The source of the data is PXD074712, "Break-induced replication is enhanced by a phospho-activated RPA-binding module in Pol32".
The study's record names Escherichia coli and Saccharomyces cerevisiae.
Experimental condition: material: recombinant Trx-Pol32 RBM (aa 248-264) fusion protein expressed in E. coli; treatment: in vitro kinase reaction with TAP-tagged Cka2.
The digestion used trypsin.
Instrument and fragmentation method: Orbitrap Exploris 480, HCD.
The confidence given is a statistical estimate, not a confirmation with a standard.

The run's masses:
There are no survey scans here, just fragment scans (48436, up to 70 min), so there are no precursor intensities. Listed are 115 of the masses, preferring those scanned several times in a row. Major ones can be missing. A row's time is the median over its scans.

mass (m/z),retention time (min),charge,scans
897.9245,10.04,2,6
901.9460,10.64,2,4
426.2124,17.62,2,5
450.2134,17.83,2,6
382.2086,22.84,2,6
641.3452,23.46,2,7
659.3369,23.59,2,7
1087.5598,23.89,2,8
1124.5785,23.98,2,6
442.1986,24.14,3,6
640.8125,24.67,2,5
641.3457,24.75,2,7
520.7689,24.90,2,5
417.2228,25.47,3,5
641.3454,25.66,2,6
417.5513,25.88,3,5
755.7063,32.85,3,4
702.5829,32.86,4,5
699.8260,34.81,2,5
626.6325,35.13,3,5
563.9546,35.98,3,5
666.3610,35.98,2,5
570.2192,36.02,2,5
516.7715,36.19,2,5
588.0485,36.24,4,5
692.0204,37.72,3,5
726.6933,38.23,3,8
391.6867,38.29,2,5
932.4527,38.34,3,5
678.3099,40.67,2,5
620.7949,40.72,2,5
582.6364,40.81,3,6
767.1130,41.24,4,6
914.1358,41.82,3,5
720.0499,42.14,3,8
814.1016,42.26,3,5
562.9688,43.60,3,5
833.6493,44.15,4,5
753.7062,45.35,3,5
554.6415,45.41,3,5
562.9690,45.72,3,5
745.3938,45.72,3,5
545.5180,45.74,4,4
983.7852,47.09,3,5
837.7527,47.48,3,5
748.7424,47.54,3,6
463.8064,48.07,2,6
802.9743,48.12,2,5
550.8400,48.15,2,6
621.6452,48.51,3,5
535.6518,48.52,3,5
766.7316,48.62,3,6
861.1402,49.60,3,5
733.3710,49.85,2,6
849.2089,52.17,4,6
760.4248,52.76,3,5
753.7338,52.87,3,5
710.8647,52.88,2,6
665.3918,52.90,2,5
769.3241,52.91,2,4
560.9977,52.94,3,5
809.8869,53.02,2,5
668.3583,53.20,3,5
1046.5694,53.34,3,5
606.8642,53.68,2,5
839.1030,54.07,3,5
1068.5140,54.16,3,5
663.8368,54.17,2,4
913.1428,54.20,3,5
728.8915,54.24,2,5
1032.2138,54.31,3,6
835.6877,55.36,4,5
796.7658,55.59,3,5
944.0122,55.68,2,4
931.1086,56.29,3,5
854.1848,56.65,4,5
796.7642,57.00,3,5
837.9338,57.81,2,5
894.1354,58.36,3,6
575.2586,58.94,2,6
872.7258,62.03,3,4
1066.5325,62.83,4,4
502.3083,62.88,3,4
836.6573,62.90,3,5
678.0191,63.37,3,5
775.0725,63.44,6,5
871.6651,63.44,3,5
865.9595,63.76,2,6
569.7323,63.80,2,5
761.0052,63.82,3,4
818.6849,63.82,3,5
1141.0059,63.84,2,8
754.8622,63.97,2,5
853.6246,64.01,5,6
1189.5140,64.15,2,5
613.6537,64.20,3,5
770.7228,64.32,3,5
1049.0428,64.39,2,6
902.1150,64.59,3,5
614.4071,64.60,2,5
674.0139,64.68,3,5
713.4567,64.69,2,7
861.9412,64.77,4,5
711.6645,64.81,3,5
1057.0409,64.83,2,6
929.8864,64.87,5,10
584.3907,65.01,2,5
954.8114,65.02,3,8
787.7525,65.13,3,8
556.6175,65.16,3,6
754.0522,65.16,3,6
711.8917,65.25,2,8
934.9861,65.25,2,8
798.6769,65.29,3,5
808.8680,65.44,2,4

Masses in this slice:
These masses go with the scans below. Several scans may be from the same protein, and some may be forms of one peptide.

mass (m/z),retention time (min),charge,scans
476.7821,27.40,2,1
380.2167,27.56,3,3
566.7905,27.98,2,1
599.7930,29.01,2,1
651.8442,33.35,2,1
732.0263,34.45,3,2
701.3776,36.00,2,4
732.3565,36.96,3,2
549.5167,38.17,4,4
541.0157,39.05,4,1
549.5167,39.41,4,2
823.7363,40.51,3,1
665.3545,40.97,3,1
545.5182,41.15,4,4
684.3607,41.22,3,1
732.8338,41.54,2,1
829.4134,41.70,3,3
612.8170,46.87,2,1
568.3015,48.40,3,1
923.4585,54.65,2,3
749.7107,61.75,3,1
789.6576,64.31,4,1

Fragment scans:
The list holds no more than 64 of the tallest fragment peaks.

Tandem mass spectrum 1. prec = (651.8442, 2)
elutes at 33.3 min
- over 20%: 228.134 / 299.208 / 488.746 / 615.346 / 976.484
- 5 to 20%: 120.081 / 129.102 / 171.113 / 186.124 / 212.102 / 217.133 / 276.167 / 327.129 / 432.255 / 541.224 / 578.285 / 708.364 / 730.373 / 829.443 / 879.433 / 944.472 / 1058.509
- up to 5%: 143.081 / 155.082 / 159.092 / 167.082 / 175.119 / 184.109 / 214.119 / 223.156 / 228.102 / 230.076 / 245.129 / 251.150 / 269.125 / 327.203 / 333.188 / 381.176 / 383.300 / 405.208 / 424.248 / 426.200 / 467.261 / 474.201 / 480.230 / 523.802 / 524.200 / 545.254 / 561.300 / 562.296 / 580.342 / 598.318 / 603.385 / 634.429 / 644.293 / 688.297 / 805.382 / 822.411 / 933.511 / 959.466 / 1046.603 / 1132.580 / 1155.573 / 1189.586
Proposed peptide: IGGVPGNFEVSAR (almost certain, 99%)
Labelled peaks: y9 (976.484), b3 (228.134), a4 (299.208), y9++ (488.746), y8 (879.433), b2 (171.113), immonium F (120.081), y4 (432.255), y6 (708.364), y7 (822.411), int(PGN) (269.125), y12 (1189.586), y9-NH3 (959.466), y5 (561.300), y9-NH3++ (480.230), y1 (175.119), int(PG) (155.082), b4 (327.203), y3 (333.188), int(GGV) (214.119), y11 (1132.580), y7-NH3 (805.382)

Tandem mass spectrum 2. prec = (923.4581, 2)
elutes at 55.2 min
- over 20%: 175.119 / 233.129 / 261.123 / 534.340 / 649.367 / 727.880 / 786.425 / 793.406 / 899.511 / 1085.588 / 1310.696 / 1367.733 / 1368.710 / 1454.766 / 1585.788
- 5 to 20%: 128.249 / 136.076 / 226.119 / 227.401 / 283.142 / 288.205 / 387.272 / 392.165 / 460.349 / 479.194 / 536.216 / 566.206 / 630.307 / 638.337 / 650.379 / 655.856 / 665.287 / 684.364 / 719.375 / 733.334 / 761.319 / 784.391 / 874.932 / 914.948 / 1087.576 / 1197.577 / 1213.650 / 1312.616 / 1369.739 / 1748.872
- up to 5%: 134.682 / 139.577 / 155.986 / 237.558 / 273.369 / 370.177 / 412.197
Proposed peptide: PYMSGPQWLHDFVLR (almost certain, 99%)
Labelled peaks: b2 (261.123), a2 (233.129), y6 (786.425), y12 (1454.766), y10 (1310.696), y11 (1367.733), y7 (899.511), y4 (534.340), y8 (1085.588), y5 (649.367), y13++ (793.406), y13 (1585.788), y12++ (727.880), y1 (175.119), b3 (392.165), y10++ (655.856), y11++ (684.364), y2 (288.205), y14++ (874.932), int(PQ) (226.119), y3 (387.272), p-NH3++ (914.948), y14 (1748.872), immonium Y (136.076), y12-NH3++ (719.375), y9 (1213.650), y13-H2O++ (784.391), int(GPQ) (283.142), b4 (479.194), b5 (536.216), int(PQW) (412.197)

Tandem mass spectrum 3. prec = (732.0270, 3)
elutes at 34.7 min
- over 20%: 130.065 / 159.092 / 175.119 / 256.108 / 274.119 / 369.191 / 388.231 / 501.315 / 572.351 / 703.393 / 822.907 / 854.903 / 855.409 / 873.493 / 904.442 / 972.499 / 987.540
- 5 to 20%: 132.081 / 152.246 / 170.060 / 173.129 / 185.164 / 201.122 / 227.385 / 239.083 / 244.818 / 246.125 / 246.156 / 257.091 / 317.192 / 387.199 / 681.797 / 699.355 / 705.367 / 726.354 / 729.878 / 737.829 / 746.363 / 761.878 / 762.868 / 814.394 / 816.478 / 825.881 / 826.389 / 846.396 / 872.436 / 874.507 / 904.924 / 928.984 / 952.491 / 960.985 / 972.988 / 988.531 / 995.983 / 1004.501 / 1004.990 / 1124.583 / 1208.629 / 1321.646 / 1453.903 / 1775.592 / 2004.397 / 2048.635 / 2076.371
Proposed peptide: WSLVGEHNM(ox)HNGLMAIAAAR (almost certain, 99%)
Labelled peaks: immonium W (159.092), y7 (703.393), y9 (873.493), b3-H2O (369.191), y16++ isotope (855.409), y6 (572.351), y10 (987.540), b2-H2O (256.108), y16-CH4SO++ (822.907), y4 (388.231), b2 (274.119), y16++ (854.903), y17++ (904.442), y19-CH4SO++ (972.499), y1 (175.119), y5 (501.315), y19++ (1004.501), y18-CH4SO++ (928.984), y17-CH4SO++ (872.436), y14++ (761.878), y18++ (960.985), y14-CH4SO++ (729.878), y19-NH3++ (995.983), a2 (246.125), y3 (317.192), p-NH3+++ (726.354), b13-NH3++ (737.829), b3 (387.199), y15++ (826.389), y8 (816.478), y16-NH3++ (846.396), y11 (1124.583), int(SL) (201.122), int(SL-CO) (173.129), y2 (246.156)

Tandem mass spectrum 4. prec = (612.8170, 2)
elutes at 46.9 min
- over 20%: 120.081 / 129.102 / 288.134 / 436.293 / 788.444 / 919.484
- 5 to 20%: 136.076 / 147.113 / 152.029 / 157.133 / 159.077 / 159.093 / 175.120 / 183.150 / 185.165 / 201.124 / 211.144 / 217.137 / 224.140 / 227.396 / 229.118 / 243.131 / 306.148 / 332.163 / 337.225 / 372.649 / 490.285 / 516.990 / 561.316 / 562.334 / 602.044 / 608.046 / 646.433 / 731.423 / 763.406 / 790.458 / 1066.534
Proposed peptide: GTFMGGLAMLAR (almost certain, 99%)
Labelled peaks: y8 (788.444), immonium F (120.081), y9 (919.484), b3-H2O (288.134), y7 (731.423), y1 (175.120), y10 (1066.534), y4 (490.285), y5 (561.316), b3 (306.148), b2 (159.077)

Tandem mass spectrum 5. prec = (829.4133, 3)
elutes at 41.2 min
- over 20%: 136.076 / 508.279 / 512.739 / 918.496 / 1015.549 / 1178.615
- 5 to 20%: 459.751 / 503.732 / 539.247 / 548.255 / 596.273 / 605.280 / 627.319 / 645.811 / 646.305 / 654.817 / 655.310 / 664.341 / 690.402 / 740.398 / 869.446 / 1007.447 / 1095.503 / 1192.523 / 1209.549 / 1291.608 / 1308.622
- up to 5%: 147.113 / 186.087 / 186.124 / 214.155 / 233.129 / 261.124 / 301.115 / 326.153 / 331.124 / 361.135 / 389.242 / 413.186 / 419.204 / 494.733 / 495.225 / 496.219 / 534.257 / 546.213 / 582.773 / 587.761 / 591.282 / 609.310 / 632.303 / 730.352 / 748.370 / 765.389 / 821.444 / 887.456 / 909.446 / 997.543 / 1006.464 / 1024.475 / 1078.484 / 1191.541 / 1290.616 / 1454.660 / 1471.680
Proposed peptide: QLGHEVTGSDANVYPPMSTLLEK (almost certain, 99%)
Labelled peaks: y9 (1015.549), y9++ (508.279), y8 (918.496), y10 (1178.615), immonium Y (136.076), b10++ (512.739), b12++ (605.280), b11++ (548.255), b12-H2O++ (596.273), b12 (1209.549), b12-NH3 (1192.523), b13-NH3++ (646.305), b11 (1095.503), b10-H2O++ (503.732), y8++ (459.751), b6 (664.341), b10-NH3 (1007.447), b13 (1308.622), b13-H2O++ (645.811), b13++ (654.817), int(PPMSTL) (627.319), y6 (690.402), b11-H2O++ (539.247), b7 (765.389), b11-NH3 (1078.484), b7-NH3 (748.370), b14 (1471.680), b10 (1024.475), int(YP-CO) (233.129), y9-H2O (997.543), int(AN) (186.087), b12-H2O (1191.541), a2 (214.155), y7 (821.444), int(PPMS) (413.186), int(DAN) (301.115), int(TGSD) (361.135), b10-H2O (1006.464), b14-NH3 (1454.660), b4-NH3 (419.204), y1 (147.113), int(YP) (261.124), int(PPM) (326.153), b13-H2O (1290.616), b9 (909.446), int(GSDA) (331.124), y3 (389.242)

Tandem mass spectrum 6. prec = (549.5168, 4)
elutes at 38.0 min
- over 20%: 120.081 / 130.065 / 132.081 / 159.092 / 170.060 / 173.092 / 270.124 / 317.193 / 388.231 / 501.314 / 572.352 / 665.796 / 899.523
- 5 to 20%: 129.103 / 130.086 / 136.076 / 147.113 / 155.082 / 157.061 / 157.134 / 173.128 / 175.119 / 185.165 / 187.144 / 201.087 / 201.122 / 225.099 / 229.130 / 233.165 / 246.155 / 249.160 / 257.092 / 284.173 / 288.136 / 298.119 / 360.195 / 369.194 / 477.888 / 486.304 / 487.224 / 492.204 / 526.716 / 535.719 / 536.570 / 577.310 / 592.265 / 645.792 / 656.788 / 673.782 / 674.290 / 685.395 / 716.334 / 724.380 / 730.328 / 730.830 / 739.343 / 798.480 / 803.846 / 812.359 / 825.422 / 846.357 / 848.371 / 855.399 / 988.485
Against scan 3, this peptide measures about 0.98 Da heavier. The peaks in common include that scan's y1, y2, y3, y4, y5 and y6. Shifted by that mass, divided by the ion's charge: scan 3's y16++ to 855.399.
Proposed peptide: WSLVGEHNMHN(deam)GLM(ox)AIAAAR (about even, 55%); else WSLVGEHNM(ox)HN(deam)GLMAIAAAR (less likely, 15%); else WSLVGEHN(deam)MHNGLM(ox)AIAAAR (less likely, 10%)
The doubt is over which residue is modified.
Labelled peaks for the leading candidate: y4 (388.231), immonium W (159.092), y6 (572.352), y5 (501.314), y3 (317.193), y1 (175.119), b13-NH3++ isotope (730.830), b13-NH3++ (730.328), b14-NH3++ (803.846), b14++ (812.359), b12-NH3++ isotope (674.290), b3-H2O (369.194), y2-NH3 (229.130), y16++ (855.399), b12-NH3++ (673.782), y2 (246.155), y7++ (360.195)

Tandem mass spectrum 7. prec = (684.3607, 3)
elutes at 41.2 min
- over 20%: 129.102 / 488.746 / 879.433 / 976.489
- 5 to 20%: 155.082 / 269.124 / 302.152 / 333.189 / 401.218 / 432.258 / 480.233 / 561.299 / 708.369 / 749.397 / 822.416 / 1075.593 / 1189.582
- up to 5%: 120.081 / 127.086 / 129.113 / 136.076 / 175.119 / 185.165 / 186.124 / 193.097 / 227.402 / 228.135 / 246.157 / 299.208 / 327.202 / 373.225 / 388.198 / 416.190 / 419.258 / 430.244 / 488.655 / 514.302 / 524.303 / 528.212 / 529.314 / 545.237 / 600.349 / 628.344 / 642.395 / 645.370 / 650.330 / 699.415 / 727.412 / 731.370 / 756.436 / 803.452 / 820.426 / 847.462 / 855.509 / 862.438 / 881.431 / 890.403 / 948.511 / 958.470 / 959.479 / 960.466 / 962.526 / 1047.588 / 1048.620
Compared with scan 1, this peptide measures about 748.39 Da heavier. Recurring here: that scan's y3, y4, y5, y6, y7, y8, y9 and y9++. Shifted by that mass: that scan's b4 to 1075.593 (b11 here).
Proposed peptide: GYKPGFVIGGVPGNFEVSAR (almost certain, 99%)
Labelled peaks: y9 (976.489), y9++ (488.746), y8 (879.433), b7 (749.397), int(PGN) (269.124), b11 (1075.593), y6 (708.369), y5 (561.299), y4 (432.258), y9-NH3++ (480.233), int(PGFV) (401.218), int(PG) (155.082), y7 (822.416), int(PGF) (302.152), y3 (333.189), int(PGFVI) (514.302), immonium Y (136.076), y1 (175.119), b6 (650.330), a2 (193.097), immonium F (120.081), int(IGG) (228.135), int(PGNFE) (545.237), int(PGNF) (416.190), int(KPGF) (430.244), int(PG-CO) (127.086), immonium R (129.113), int(VIGG) (327.202), y9-H2O (958.470), y2 (246.157)

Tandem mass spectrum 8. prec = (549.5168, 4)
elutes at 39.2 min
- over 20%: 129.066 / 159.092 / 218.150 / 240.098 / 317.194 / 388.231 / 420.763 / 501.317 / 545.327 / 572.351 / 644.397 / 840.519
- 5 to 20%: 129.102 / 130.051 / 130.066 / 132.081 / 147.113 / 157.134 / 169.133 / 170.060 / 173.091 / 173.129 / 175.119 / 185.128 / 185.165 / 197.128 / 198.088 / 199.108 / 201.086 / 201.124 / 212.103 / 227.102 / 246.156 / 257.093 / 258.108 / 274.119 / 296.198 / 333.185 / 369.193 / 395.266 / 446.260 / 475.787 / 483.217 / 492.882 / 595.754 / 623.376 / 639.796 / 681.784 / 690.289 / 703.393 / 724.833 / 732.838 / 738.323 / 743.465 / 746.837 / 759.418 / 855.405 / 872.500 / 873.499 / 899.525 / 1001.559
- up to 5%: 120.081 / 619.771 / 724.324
Relative to scan 3, the neutral mass is about 0.98 Da heavier. The peaks in common include that scan's y1, y2, y3, y4, y5, y6, y7 and y9. Shifted by that mass, divided by the ion's charge: scan 3's y16++ to 855.405.
Proposed peptide: WSLVGEHNM(ox)HN(deam)GLMAIAAAR (more likely than not, 70%); else WSLVGEHN(deam)M(ox)HNGLMAIAAAR (less likely, 20%)
The doubt is over which residue is modified.
Labelled peaks for the leading candidate: y4 (388.231), immonium W (159.092), y6 (572.351), y3 (317.194), y5 (501.317), y1 (175.119), y9 (873.499), b13++ (746.837), b12-NH3++ (681.784), y7 (703.393), b13-NH3++ (738.323), b2 (274.119), y16++ (855.405), b3-H2O (369.193), b10-NH3++ (595.754), b12++ (690.289), y2 (246.156)

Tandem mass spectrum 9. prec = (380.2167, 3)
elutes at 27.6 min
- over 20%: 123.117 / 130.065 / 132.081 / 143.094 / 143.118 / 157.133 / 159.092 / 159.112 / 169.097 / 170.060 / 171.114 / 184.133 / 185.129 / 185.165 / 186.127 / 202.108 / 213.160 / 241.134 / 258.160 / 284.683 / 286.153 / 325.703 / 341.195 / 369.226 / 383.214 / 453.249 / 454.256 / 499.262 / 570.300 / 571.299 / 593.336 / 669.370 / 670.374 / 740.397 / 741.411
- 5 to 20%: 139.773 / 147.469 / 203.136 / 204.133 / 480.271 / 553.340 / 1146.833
Proposed peptide: WVLAVAGTHGK (almost certain, 99%)
Labelled peaks: immonium W (159.092), a2 (258.160), y6 (570.300), y5 (499.262), y5-H2O++ (241.134), y3 (341.195), b2 (286.153), y8 (740.397), y7 (669.370), y2 (204.133)

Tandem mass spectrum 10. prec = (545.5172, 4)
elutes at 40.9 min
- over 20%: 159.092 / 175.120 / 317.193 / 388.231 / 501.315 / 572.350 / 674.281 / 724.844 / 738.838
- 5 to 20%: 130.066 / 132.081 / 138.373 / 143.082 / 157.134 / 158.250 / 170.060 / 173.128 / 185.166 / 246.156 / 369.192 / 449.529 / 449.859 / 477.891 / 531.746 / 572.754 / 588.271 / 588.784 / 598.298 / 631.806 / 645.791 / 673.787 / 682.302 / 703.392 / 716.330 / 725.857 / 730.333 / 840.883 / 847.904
Relative to scan 3, the neutral mass is about 15.02 Da lighter. Recurring here: scan 3's y1, y2, y3, y4, y5, y6 and y7.
Proposed peptide: WSLVGEHNMHN(deam)GLMAIAAAR (more likely than not, 65%); else WSLVGEHN(deam)MHNGLMAIAAAR (less likely, 20%)
The doubt is over which residue is modified.
Labelled peaks for the leading candidate: y4 (388.231), immonium W (159.092), y5 (501.315), y6 (572.350), y3 (317.193), y1 (175.120), b13++ (738.838), b12-NH3++ (673.787), y7 (703.392), b3-H2O (369.192), b12++ (682.302), y2 (246.156), int(AA) (143.082)

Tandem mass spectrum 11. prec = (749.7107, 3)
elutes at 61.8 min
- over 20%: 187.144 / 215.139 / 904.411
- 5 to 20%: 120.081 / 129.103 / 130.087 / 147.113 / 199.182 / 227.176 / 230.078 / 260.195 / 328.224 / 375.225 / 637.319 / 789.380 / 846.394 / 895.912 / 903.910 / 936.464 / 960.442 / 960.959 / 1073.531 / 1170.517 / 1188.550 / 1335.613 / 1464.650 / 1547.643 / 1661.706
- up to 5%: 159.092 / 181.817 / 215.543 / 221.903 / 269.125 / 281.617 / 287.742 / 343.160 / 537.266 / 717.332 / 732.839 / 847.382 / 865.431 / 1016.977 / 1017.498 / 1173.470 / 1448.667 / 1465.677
Proposed peptide: TLILN(deam)NLEFDHADIFDDLK (highly likely, 90%); else TLILNN(deam)LEFDHADIFDDLK (less likely, 10%)
The doubt is over which residue is modified.
Labelled peaks for the leading candidate: a2 (187.144), b2 (215.139), y15++ isotope (904.411), y1 (147.113), y2 (260.195), y15++ (903.910), int(LI-CO) (199.182), y16++ (960.442), b3 (328.224), y1-H2O (129.103), int(N(deam)N) (230.078), y10 (1188.550), y9 (1073.531), int(LI) (227.176), y11 (1335.613), y1-NH3 (130.087), immonium F (120.081), y14++ (846.394), y13++ (789.380), y5 (637.319), y8 (936.464), y12 (1464.650), y3 (375.225), y12++ (732.839), int(LN(deam)N) (343.160), y17++ (1016.977), y7 (865.431), y9++ (537.266)

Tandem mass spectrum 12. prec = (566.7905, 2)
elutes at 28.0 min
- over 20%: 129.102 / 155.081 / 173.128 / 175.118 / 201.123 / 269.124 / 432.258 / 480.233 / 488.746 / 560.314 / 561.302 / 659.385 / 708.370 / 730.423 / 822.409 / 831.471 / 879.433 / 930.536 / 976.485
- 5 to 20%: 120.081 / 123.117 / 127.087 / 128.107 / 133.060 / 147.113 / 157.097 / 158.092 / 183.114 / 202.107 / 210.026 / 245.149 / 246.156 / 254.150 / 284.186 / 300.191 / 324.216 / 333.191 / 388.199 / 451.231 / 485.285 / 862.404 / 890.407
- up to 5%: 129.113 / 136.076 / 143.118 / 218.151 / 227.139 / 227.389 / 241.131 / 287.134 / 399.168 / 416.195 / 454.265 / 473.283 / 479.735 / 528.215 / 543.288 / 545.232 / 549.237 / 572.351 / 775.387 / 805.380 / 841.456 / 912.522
Relative to scan 1, this peptide measures about 170.11 Da lighter. Recurring here: that scan's y3, y4, y5, y6, y7, y8, y9 and y9++. Shifted by that mass: that scan's b4 to 157.097 (b2 here).
Proposed peptide: GVPGNFEVSAR (almost certain, 99%)
Labelled peaks: y9++ (488.746), y8 (879.433), a2 (129.102), y9 (976.485), y7 (822.409), y5 (561.302), int(PG) (155.081), y6 (708.370), y1 (175.118), int(PGN) (269.124), y4 (432.258), y9-NH3++ (480.233), y3 (333.191), int(PG-CO) (127.087), immonium F (120.081), y8-NH3 (862.404), b3 (254.150), b2 (157.097), y2 (246.156), y1-NH3 (158.092), y9-H2O++ (479.735), y5-H2O (543.288), int(PGNFE) (545.232), int(PGNF) (416.195), immonium R (129.113), y7-NH3 (805.380)

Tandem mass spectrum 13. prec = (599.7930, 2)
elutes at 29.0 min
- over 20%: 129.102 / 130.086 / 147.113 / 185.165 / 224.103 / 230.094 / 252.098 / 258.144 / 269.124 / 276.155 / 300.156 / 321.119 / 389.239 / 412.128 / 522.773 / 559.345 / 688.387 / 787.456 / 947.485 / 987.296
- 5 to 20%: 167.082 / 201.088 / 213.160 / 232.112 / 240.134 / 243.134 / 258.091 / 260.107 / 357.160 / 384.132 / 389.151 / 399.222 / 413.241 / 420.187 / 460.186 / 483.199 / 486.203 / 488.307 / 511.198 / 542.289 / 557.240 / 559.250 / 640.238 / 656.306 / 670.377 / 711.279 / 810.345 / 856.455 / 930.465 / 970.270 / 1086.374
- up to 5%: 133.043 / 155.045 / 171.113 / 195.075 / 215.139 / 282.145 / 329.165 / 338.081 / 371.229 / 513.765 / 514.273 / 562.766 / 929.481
Proposed peptide: GN(-nh3)PC(cam)VEAVLEK (more likely than not, 75%)
Labelled peaks: b3 (252.098), y6 (688.387), y7 (787.456), y3 (389.239), y1 (147.113), b4 (412.128), y8 (947.485), y9++ (522.773), y2 (276.155), y2-H2O (258.144), y5 (559.345), y1-H2O (129.102), a3 (224.103), int(PC(cam)-CO) (230.094), int(VEA) (300.156), y1-NH3 (130.086), int(VL-CO) (185.165), int(PC(cam)) (258.091), y4 (488.307), y6-H2O (670.377), int(C(cam)VEA) (460.186), b5 (511.198), a4 (384.132), b7 (711.279), b6 (640.238), b8 (810.345), int(EAVL) (413.241), int(LE) (243.134), int(PC(cam)VEAV) (656.306), y8-NH3 (930.465), int(PC(cam)V) (357.160), int(PC(cam)VEA) (557.240), int(EA) (201.088), int(VL) (213.160), int(VEAV) (399.222), int(C(cam)VE) (389.151), int(N(-nh3)P-CO) (167.082), int(PC(cam)VE) (486.203), int(C(cam)V-CO) (232.112), a5 (483.199), int(C(cam)V) (260.107), immonium C(cam) (133.043), int(N(-nh3)P) (195.075), y10-NH3++ (562.766), y9-H2O++ (513.765), int(VEA-H2O) (282.145), b2 (155.045), int(LE-CO) (215.139), int(AV) (171.113), y3-H2O (371.229), y8-H2O (929.481)

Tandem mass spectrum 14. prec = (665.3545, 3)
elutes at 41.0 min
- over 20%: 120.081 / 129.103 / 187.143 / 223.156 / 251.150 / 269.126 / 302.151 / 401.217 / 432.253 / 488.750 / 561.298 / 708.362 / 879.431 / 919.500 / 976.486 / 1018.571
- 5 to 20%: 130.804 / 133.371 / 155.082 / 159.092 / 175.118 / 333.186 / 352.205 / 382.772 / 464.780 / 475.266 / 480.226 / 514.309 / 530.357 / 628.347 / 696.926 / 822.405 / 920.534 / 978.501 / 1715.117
Compared with scan 7, the neutral mass is about 57.02 Da lighter. Shared peaks include scan 7's y3, y4, y5, y6, y7, y8, y9 and y9++. Moved by the same mass: scan 7's b11 to 1018.571 (b10 here).
Proposed peptide: YKPGFVIGGVPGNFEVSAR (almost certain, 98%)
Labelled peaks: y9 (976.486), y9++ (488.750), y5 (561.298), y8 (879.431), immonium F (120.081), int(PGN) (269.126), y6 (708.362), int(PGFV) (401.217), int(PGF) (302.151), b10 (1018.571), y4 (432.253), b9 (919.500), y7 (822.405), y1 (175.118), y9-NH3++ (480.226), y3 (333.186), int(PG) (155.082)

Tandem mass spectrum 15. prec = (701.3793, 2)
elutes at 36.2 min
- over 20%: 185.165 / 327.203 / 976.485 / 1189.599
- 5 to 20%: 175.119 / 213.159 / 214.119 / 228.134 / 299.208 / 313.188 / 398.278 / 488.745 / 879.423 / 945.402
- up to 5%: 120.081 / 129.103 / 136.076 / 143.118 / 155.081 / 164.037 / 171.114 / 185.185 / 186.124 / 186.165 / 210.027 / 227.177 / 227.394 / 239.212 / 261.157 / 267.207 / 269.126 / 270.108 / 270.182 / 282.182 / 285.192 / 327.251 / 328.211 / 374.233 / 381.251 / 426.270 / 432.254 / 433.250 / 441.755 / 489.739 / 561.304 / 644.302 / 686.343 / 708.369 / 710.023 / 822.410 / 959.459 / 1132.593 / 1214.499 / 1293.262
Compared with scan 1, this peptide measures about 99.07 Da heavier. The peaks in common include that scan's y4, y5, y6, y7, y8, y9, y9++ and y12. Shifted by that mass: scan 1's b2 to 270.182 (b3 here), b3 to 327.203 (b4 here), b4 to 426.270 (b5 here).
Proposed peptide: VIGGVPGNFEVSAR (almost certain, 99%)
Labelled peaks: y9 (976.485), a2 (185.165), y12 (1189.599), b4 (327.203), y9++ (488.745), b2 (213.159), a4 (299.208), int(GGV) (214.119), a5 (398.278), int(IGG) (228.134), y8 (879.423), y1 (175.119), immonium F (120.081), int(IG-CO) (143.118), y9-NH3 (959.459), int(IG) (171.114), y4 (432.254), b5 (426.270), y6 (708.369), y7 (822.410), y5 (561.304), int(PG) (155.081), int(PGN) (269.126), b3 (270.182), int(PGNFEV) (644.302)

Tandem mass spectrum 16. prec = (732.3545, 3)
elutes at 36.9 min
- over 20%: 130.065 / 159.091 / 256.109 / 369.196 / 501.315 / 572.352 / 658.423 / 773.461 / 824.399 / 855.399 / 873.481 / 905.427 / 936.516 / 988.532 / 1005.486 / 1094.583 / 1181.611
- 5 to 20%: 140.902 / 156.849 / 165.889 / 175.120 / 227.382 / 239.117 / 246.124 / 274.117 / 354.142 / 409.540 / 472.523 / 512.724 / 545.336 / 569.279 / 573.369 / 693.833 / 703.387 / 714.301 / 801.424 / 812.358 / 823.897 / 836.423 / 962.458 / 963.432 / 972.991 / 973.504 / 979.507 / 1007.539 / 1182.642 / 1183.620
Relative to scan 3, the neutral mass is about 0.98 Da heavier. The peaks in common include scan 3's b2, y1, y5, y6, y7 and y9. Shifted by that mass, divided by the ion's charge: that scan's y10 to 988.532, y16++ to 855.399.
Proposed peptide: WSLVGEHNM(ox)HN(deam)GLMAIAAAR (highly likely, 85%)
Labelled peaks: immonium W (159.091), y6 (572.352), b2-H2O (256.109), y16++ (855.399), b3-H2O (369.196), y10 (988.532), y9 (873.481), b8-H2O (905.427), y5 (501.315), y7 (703.387), y1 (175.120), y13++ (693.833), b14++ (812.358), b2 (274.117), a2 (246.124)

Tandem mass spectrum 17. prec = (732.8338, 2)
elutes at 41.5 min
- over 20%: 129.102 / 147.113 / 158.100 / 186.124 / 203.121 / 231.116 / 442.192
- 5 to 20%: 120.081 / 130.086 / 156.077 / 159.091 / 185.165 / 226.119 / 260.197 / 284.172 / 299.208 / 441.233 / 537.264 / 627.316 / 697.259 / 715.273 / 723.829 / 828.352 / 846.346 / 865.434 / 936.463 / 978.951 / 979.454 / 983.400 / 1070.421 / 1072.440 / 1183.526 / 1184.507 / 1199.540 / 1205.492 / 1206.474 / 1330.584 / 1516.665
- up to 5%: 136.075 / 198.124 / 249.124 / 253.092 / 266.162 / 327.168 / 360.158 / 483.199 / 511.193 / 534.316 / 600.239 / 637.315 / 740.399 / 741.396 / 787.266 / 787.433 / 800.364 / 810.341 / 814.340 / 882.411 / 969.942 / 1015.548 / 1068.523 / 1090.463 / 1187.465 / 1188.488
Against scan 11, this peptide measures about 782.46 Da lighter. The peaks in common include that scan's y1, y2, y5, y7, y8 and y9++.
Proposed peptide: EFDHADIFDDLK (almost certain, 99%)
Labelled peaks: y1-H2O (129.102), y1 (147.113), y2 (260.197), immonium F (120.081), y1-NH3 (130.086), b6-H2O (697.259), y8 (936.463), b10 (1205.492), p-H2O++ (723.829), b6 (715.273), b7 (828.352), b9-H2O (1072.440), y7 (865.434), y9++ (537.264), b7-H2O (810.341), b10-H2O (1187.465), b5 (600.239), b4-H2O (511.193), y5 (637.315), b9 (1090.463), a2 (249.124)

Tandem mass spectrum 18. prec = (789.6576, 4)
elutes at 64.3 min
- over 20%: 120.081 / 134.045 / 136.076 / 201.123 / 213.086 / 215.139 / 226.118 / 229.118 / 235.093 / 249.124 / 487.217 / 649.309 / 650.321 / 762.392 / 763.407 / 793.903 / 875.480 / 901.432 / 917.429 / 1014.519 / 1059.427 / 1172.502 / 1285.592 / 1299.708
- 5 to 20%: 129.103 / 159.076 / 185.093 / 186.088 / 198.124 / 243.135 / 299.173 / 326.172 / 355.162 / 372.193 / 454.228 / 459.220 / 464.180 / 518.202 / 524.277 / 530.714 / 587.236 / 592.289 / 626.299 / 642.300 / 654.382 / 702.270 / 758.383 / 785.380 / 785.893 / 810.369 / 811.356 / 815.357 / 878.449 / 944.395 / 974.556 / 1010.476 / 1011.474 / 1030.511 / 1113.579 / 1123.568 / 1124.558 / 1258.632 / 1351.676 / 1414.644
Proposed peptide: QGIELIQGYDASQLDPQPDLVIIGNAMTR (highly likely, 90%)
Labelled peaks: y6 (649.309), y8 (875.480), y7 (762.392), y12 (1299.708), immonium Y (136.076), int(LDP) (326.172), b3 (299.173), y5 (592.289), int(QGYD) (464.180), y9 (974.556), b2 (186.088), b5-NH3 (524.277), int(QLDP) (454.228), b6 (654.382)

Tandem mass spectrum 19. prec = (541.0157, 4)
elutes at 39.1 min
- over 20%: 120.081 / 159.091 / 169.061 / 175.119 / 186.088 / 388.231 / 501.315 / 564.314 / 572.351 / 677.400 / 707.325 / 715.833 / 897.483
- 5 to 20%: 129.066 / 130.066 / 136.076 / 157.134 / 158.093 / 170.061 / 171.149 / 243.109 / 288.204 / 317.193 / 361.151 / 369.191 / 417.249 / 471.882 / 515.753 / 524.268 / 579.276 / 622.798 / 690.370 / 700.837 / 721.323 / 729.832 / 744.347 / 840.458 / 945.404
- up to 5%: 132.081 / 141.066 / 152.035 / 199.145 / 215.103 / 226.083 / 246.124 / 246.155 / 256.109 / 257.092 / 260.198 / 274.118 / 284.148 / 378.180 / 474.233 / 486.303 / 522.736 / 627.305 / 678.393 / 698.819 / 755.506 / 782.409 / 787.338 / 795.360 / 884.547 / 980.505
Proposed peptide: WSLVGEHNMHN(-nh3)GLMAIAAAR (less likely, 20%); else WSLVGEHN(-nh3)MHNGLMAIAAAR (less likely, 20%)
The doubt is over which residue is modified.
Labelled peaks for the leading candidate: y4 (388.231), y5 (501.315), y1 (175.119), y6 (572.351), immonium W (159.091), y3 (317.193), b13++ (729.832), b13-NH3++ (721.323), y1-NH3 (158.093), b3-H2O (369.191), y2 (246.155), b14++ (795.360), b2-H2O (256.109), b2 (274.118), a2 (246.124)

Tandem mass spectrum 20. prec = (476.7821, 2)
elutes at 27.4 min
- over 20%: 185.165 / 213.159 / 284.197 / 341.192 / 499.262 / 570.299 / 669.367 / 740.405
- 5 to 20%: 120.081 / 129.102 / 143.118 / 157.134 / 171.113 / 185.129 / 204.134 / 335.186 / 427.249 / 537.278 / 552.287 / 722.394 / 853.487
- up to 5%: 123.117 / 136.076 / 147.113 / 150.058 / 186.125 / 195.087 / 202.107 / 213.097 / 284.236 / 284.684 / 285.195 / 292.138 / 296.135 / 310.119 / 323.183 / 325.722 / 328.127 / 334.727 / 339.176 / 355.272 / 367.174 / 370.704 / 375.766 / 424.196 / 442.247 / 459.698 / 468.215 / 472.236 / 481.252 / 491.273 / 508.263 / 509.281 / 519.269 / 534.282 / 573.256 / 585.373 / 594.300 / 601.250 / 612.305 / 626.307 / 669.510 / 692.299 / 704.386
Compared with scan 9, this peptide measures about 186.08 Da lighter. The peaks in common include that scan's y2, y3, y5, y6, y7 and y8.
Proposed peptide: VLAVAGTHGK (almost certain, 99%)
Labelled peaks: y8 (740.405), a2 (185.165), b2 (213.159), y6 (570.299), y7 (669.367), b3 (284.197), y5 (499.262), y3 (341.192), y9 (853.487), int(AV-CO) (143.118), int(AV) (171.113), y8-H2O (722.394), int(LA) (185.129), y2 (204.134), y1-H2O (129.102), y6-H2O (552.287), y9++ (427.249), y7++ (335.186), int(LA-CO) (157.134), int(AGTH) (367.174), y8++ (370.704), y1 (147.113), y3-H2O (323.183), int(HG) (195.087), y5-H2O (481.252), int(GTH) (296.135), y2-H2O (186.125)

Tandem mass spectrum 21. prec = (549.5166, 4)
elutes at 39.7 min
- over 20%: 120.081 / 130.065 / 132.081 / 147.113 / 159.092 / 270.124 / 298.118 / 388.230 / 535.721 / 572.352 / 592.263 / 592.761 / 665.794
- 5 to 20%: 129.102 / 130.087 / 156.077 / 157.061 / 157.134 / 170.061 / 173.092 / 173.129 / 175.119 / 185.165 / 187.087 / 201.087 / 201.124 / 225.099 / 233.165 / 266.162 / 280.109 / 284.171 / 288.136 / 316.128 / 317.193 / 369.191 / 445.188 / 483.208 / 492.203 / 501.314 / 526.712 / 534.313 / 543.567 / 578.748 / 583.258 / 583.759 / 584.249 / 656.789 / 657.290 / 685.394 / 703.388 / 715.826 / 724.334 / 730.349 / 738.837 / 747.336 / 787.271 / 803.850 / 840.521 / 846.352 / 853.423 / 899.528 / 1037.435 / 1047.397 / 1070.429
The same neutral mass as scan 16, at another charge, but 3 min later. A modification may sit on another residue here, which would move the fragments between the two sites. Shared peaks include that scan's y1, y5 and y6.
Proposed peptide: WSLVGEHNMHN(deam)GLM(ox)AIAAAR (more likely than not, 65%); else WSLVGEHN(deam)MHNGLM(ox)AIAAAR (less likely, 10%); else WSLVGEHN(deam)M(ox)HNGLMAIAAAR (less likely, 10%)
The doubt is over which residue is modified.
Labelled peaks for the leading candidate: y4 (388.230), immonium W (159.092), y6 (572.352), y3 (317.193), y5 (501.314), y1 (175.119), b13++ (738.837), b3-H2O (369.191), b14-NH3++ (803.850)

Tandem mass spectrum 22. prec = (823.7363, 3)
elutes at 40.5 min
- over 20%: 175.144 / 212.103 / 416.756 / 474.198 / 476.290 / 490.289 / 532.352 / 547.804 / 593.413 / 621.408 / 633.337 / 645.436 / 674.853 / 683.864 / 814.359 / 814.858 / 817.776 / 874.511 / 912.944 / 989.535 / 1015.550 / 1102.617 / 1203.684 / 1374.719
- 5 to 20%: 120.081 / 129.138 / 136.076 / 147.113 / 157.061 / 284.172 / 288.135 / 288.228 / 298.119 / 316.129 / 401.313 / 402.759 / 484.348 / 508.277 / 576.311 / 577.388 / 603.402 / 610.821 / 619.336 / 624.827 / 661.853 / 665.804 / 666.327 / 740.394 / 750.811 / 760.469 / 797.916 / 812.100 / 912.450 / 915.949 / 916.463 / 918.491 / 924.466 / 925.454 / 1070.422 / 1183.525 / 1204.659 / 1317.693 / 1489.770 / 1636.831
Proposed peptide: QLGHEVTGSDAN(-nh3)VYPPMSTLLEK (less likely, 25%); else Q(-nh3)LGHEVTGSDANVYPPMSTLLEK (less likely, 10%)
The doubt is over which residue is modified.
Labelled peaks for the leading candidate: y9 (1015.550), y12 (1374.719), y9++ (508.277), y8 (918.491), immonium Y (136.076), y1 (147.113)

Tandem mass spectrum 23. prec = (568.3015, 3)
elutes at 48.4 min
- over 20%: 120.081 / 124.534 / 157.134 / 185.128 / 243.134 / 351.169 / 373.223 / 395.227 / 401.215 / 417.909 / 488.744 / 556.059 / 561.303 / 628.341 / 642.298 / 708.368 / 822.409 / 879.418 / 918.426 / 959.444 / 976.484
Compared with scan 14, the neutral mass is about 291.16 Da lighter. Recurring here: that scan's y5, y6, y7, y8, y9 and y9++. Shifted by that mass: scan 14's b9 to 628.341 (b7 here).
Proposed peptide: PGFVIGGVPGNFEVSAR (highly likely, 90%)
Labelled peaks: immonium F (120.081), y9 (976.484), y8 (879.418), b7 (628.341), y6 (708.368), y5 (561.303), y9++ (488.744), y7 (822.409), y9-NH3 (959.444), a4 (373.223), b4 (401.215)

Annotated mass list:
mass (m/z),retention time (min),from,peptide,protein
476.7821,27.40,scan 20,VLAVAGTHGK,mpl
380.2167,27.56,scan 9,WVLAVAGTHGK,mpl
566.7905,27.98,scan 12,GVPGNFEVSAR,a variant or close relative of mpl
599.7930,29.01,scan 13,GN(-nh3)PC(cam)VEAVLEK (uncertain),"mpl, if the peptide is right"
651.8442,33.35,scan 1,IGGVPGNFEVSAR,a variant or close relative of mpl
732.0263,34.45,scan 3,WSLVGEHNM(ox)HNGLMAIAAAR,mpl
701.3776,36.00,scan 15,VIGGVPGNFEVSAR,a variant or close relative of mpl
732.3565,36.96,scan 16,WSLVGEHNM(ox)HN(deam)GLMAIAAAR,mpl
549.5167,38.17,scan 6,WSLVGEHNMHN(deam)GLM(ox)AIAAAR (uncertain),"mpl, if the peptide is right"
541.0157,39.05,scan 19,WSLVGEHNMHN(-nh3)GLMAIAAAR (only a guess),"mpl, if the peptide is right"
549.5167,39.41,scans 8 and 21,WSLVGEHNM(ox)HN(deam)GLMAIAAAR (site uncertain),mpl
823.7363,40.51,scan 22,QLGHEVTGSDAN(-nh3)VYPPMSTLLEK (only a guess),"mpl, if the peptide is right"
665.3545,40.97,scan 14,YKPGFVIGGVPGNFEVSAR,a variant or close relative of mpl
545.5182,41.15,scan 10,WSLVGEHNMHN(deam)GLMAIAAAR (site uncertain),mpl
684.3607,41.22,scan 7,GYKPGFVIGGVPGNFEVSAR,a variant or close relative of mpl
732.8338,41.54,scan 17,EFDHADIFDDLK,mpl
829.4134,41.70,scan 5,QLGHEVTGSDANVYPPMSTLLEK,mpl
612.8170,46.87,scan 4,GTFMGGLAMLAR,mpl
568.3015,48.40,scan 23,PGFVIGGVPGNFEVSAR,a variant or close relative of mpl
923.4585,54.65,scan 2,PYMSGPQWLHDFVLR,mpl
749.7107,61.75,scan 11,TLILN(deam)NLEFDHADIFDDLK (site uncertain),mpl
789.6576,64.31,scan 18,QGIELIQGYDASQLDPQPDLVIIGNAMTR,a variant or close relative of mpl

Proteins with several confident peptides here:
- Scans 1, 2, 3, 4, 5, 7, 8, 9, 10, 11, 12, 14, 15, 16, 17, 18, 20, 21 and 23: 15 peptides of UDP-N-acetylmuramate--L-alanyl-gamma-D-glutamyl-meso-2,6-diaminoheptandioate ligase (mpl, P37773) or of its close relatives. Scans 6, 13, 19 and 22 may belong here too.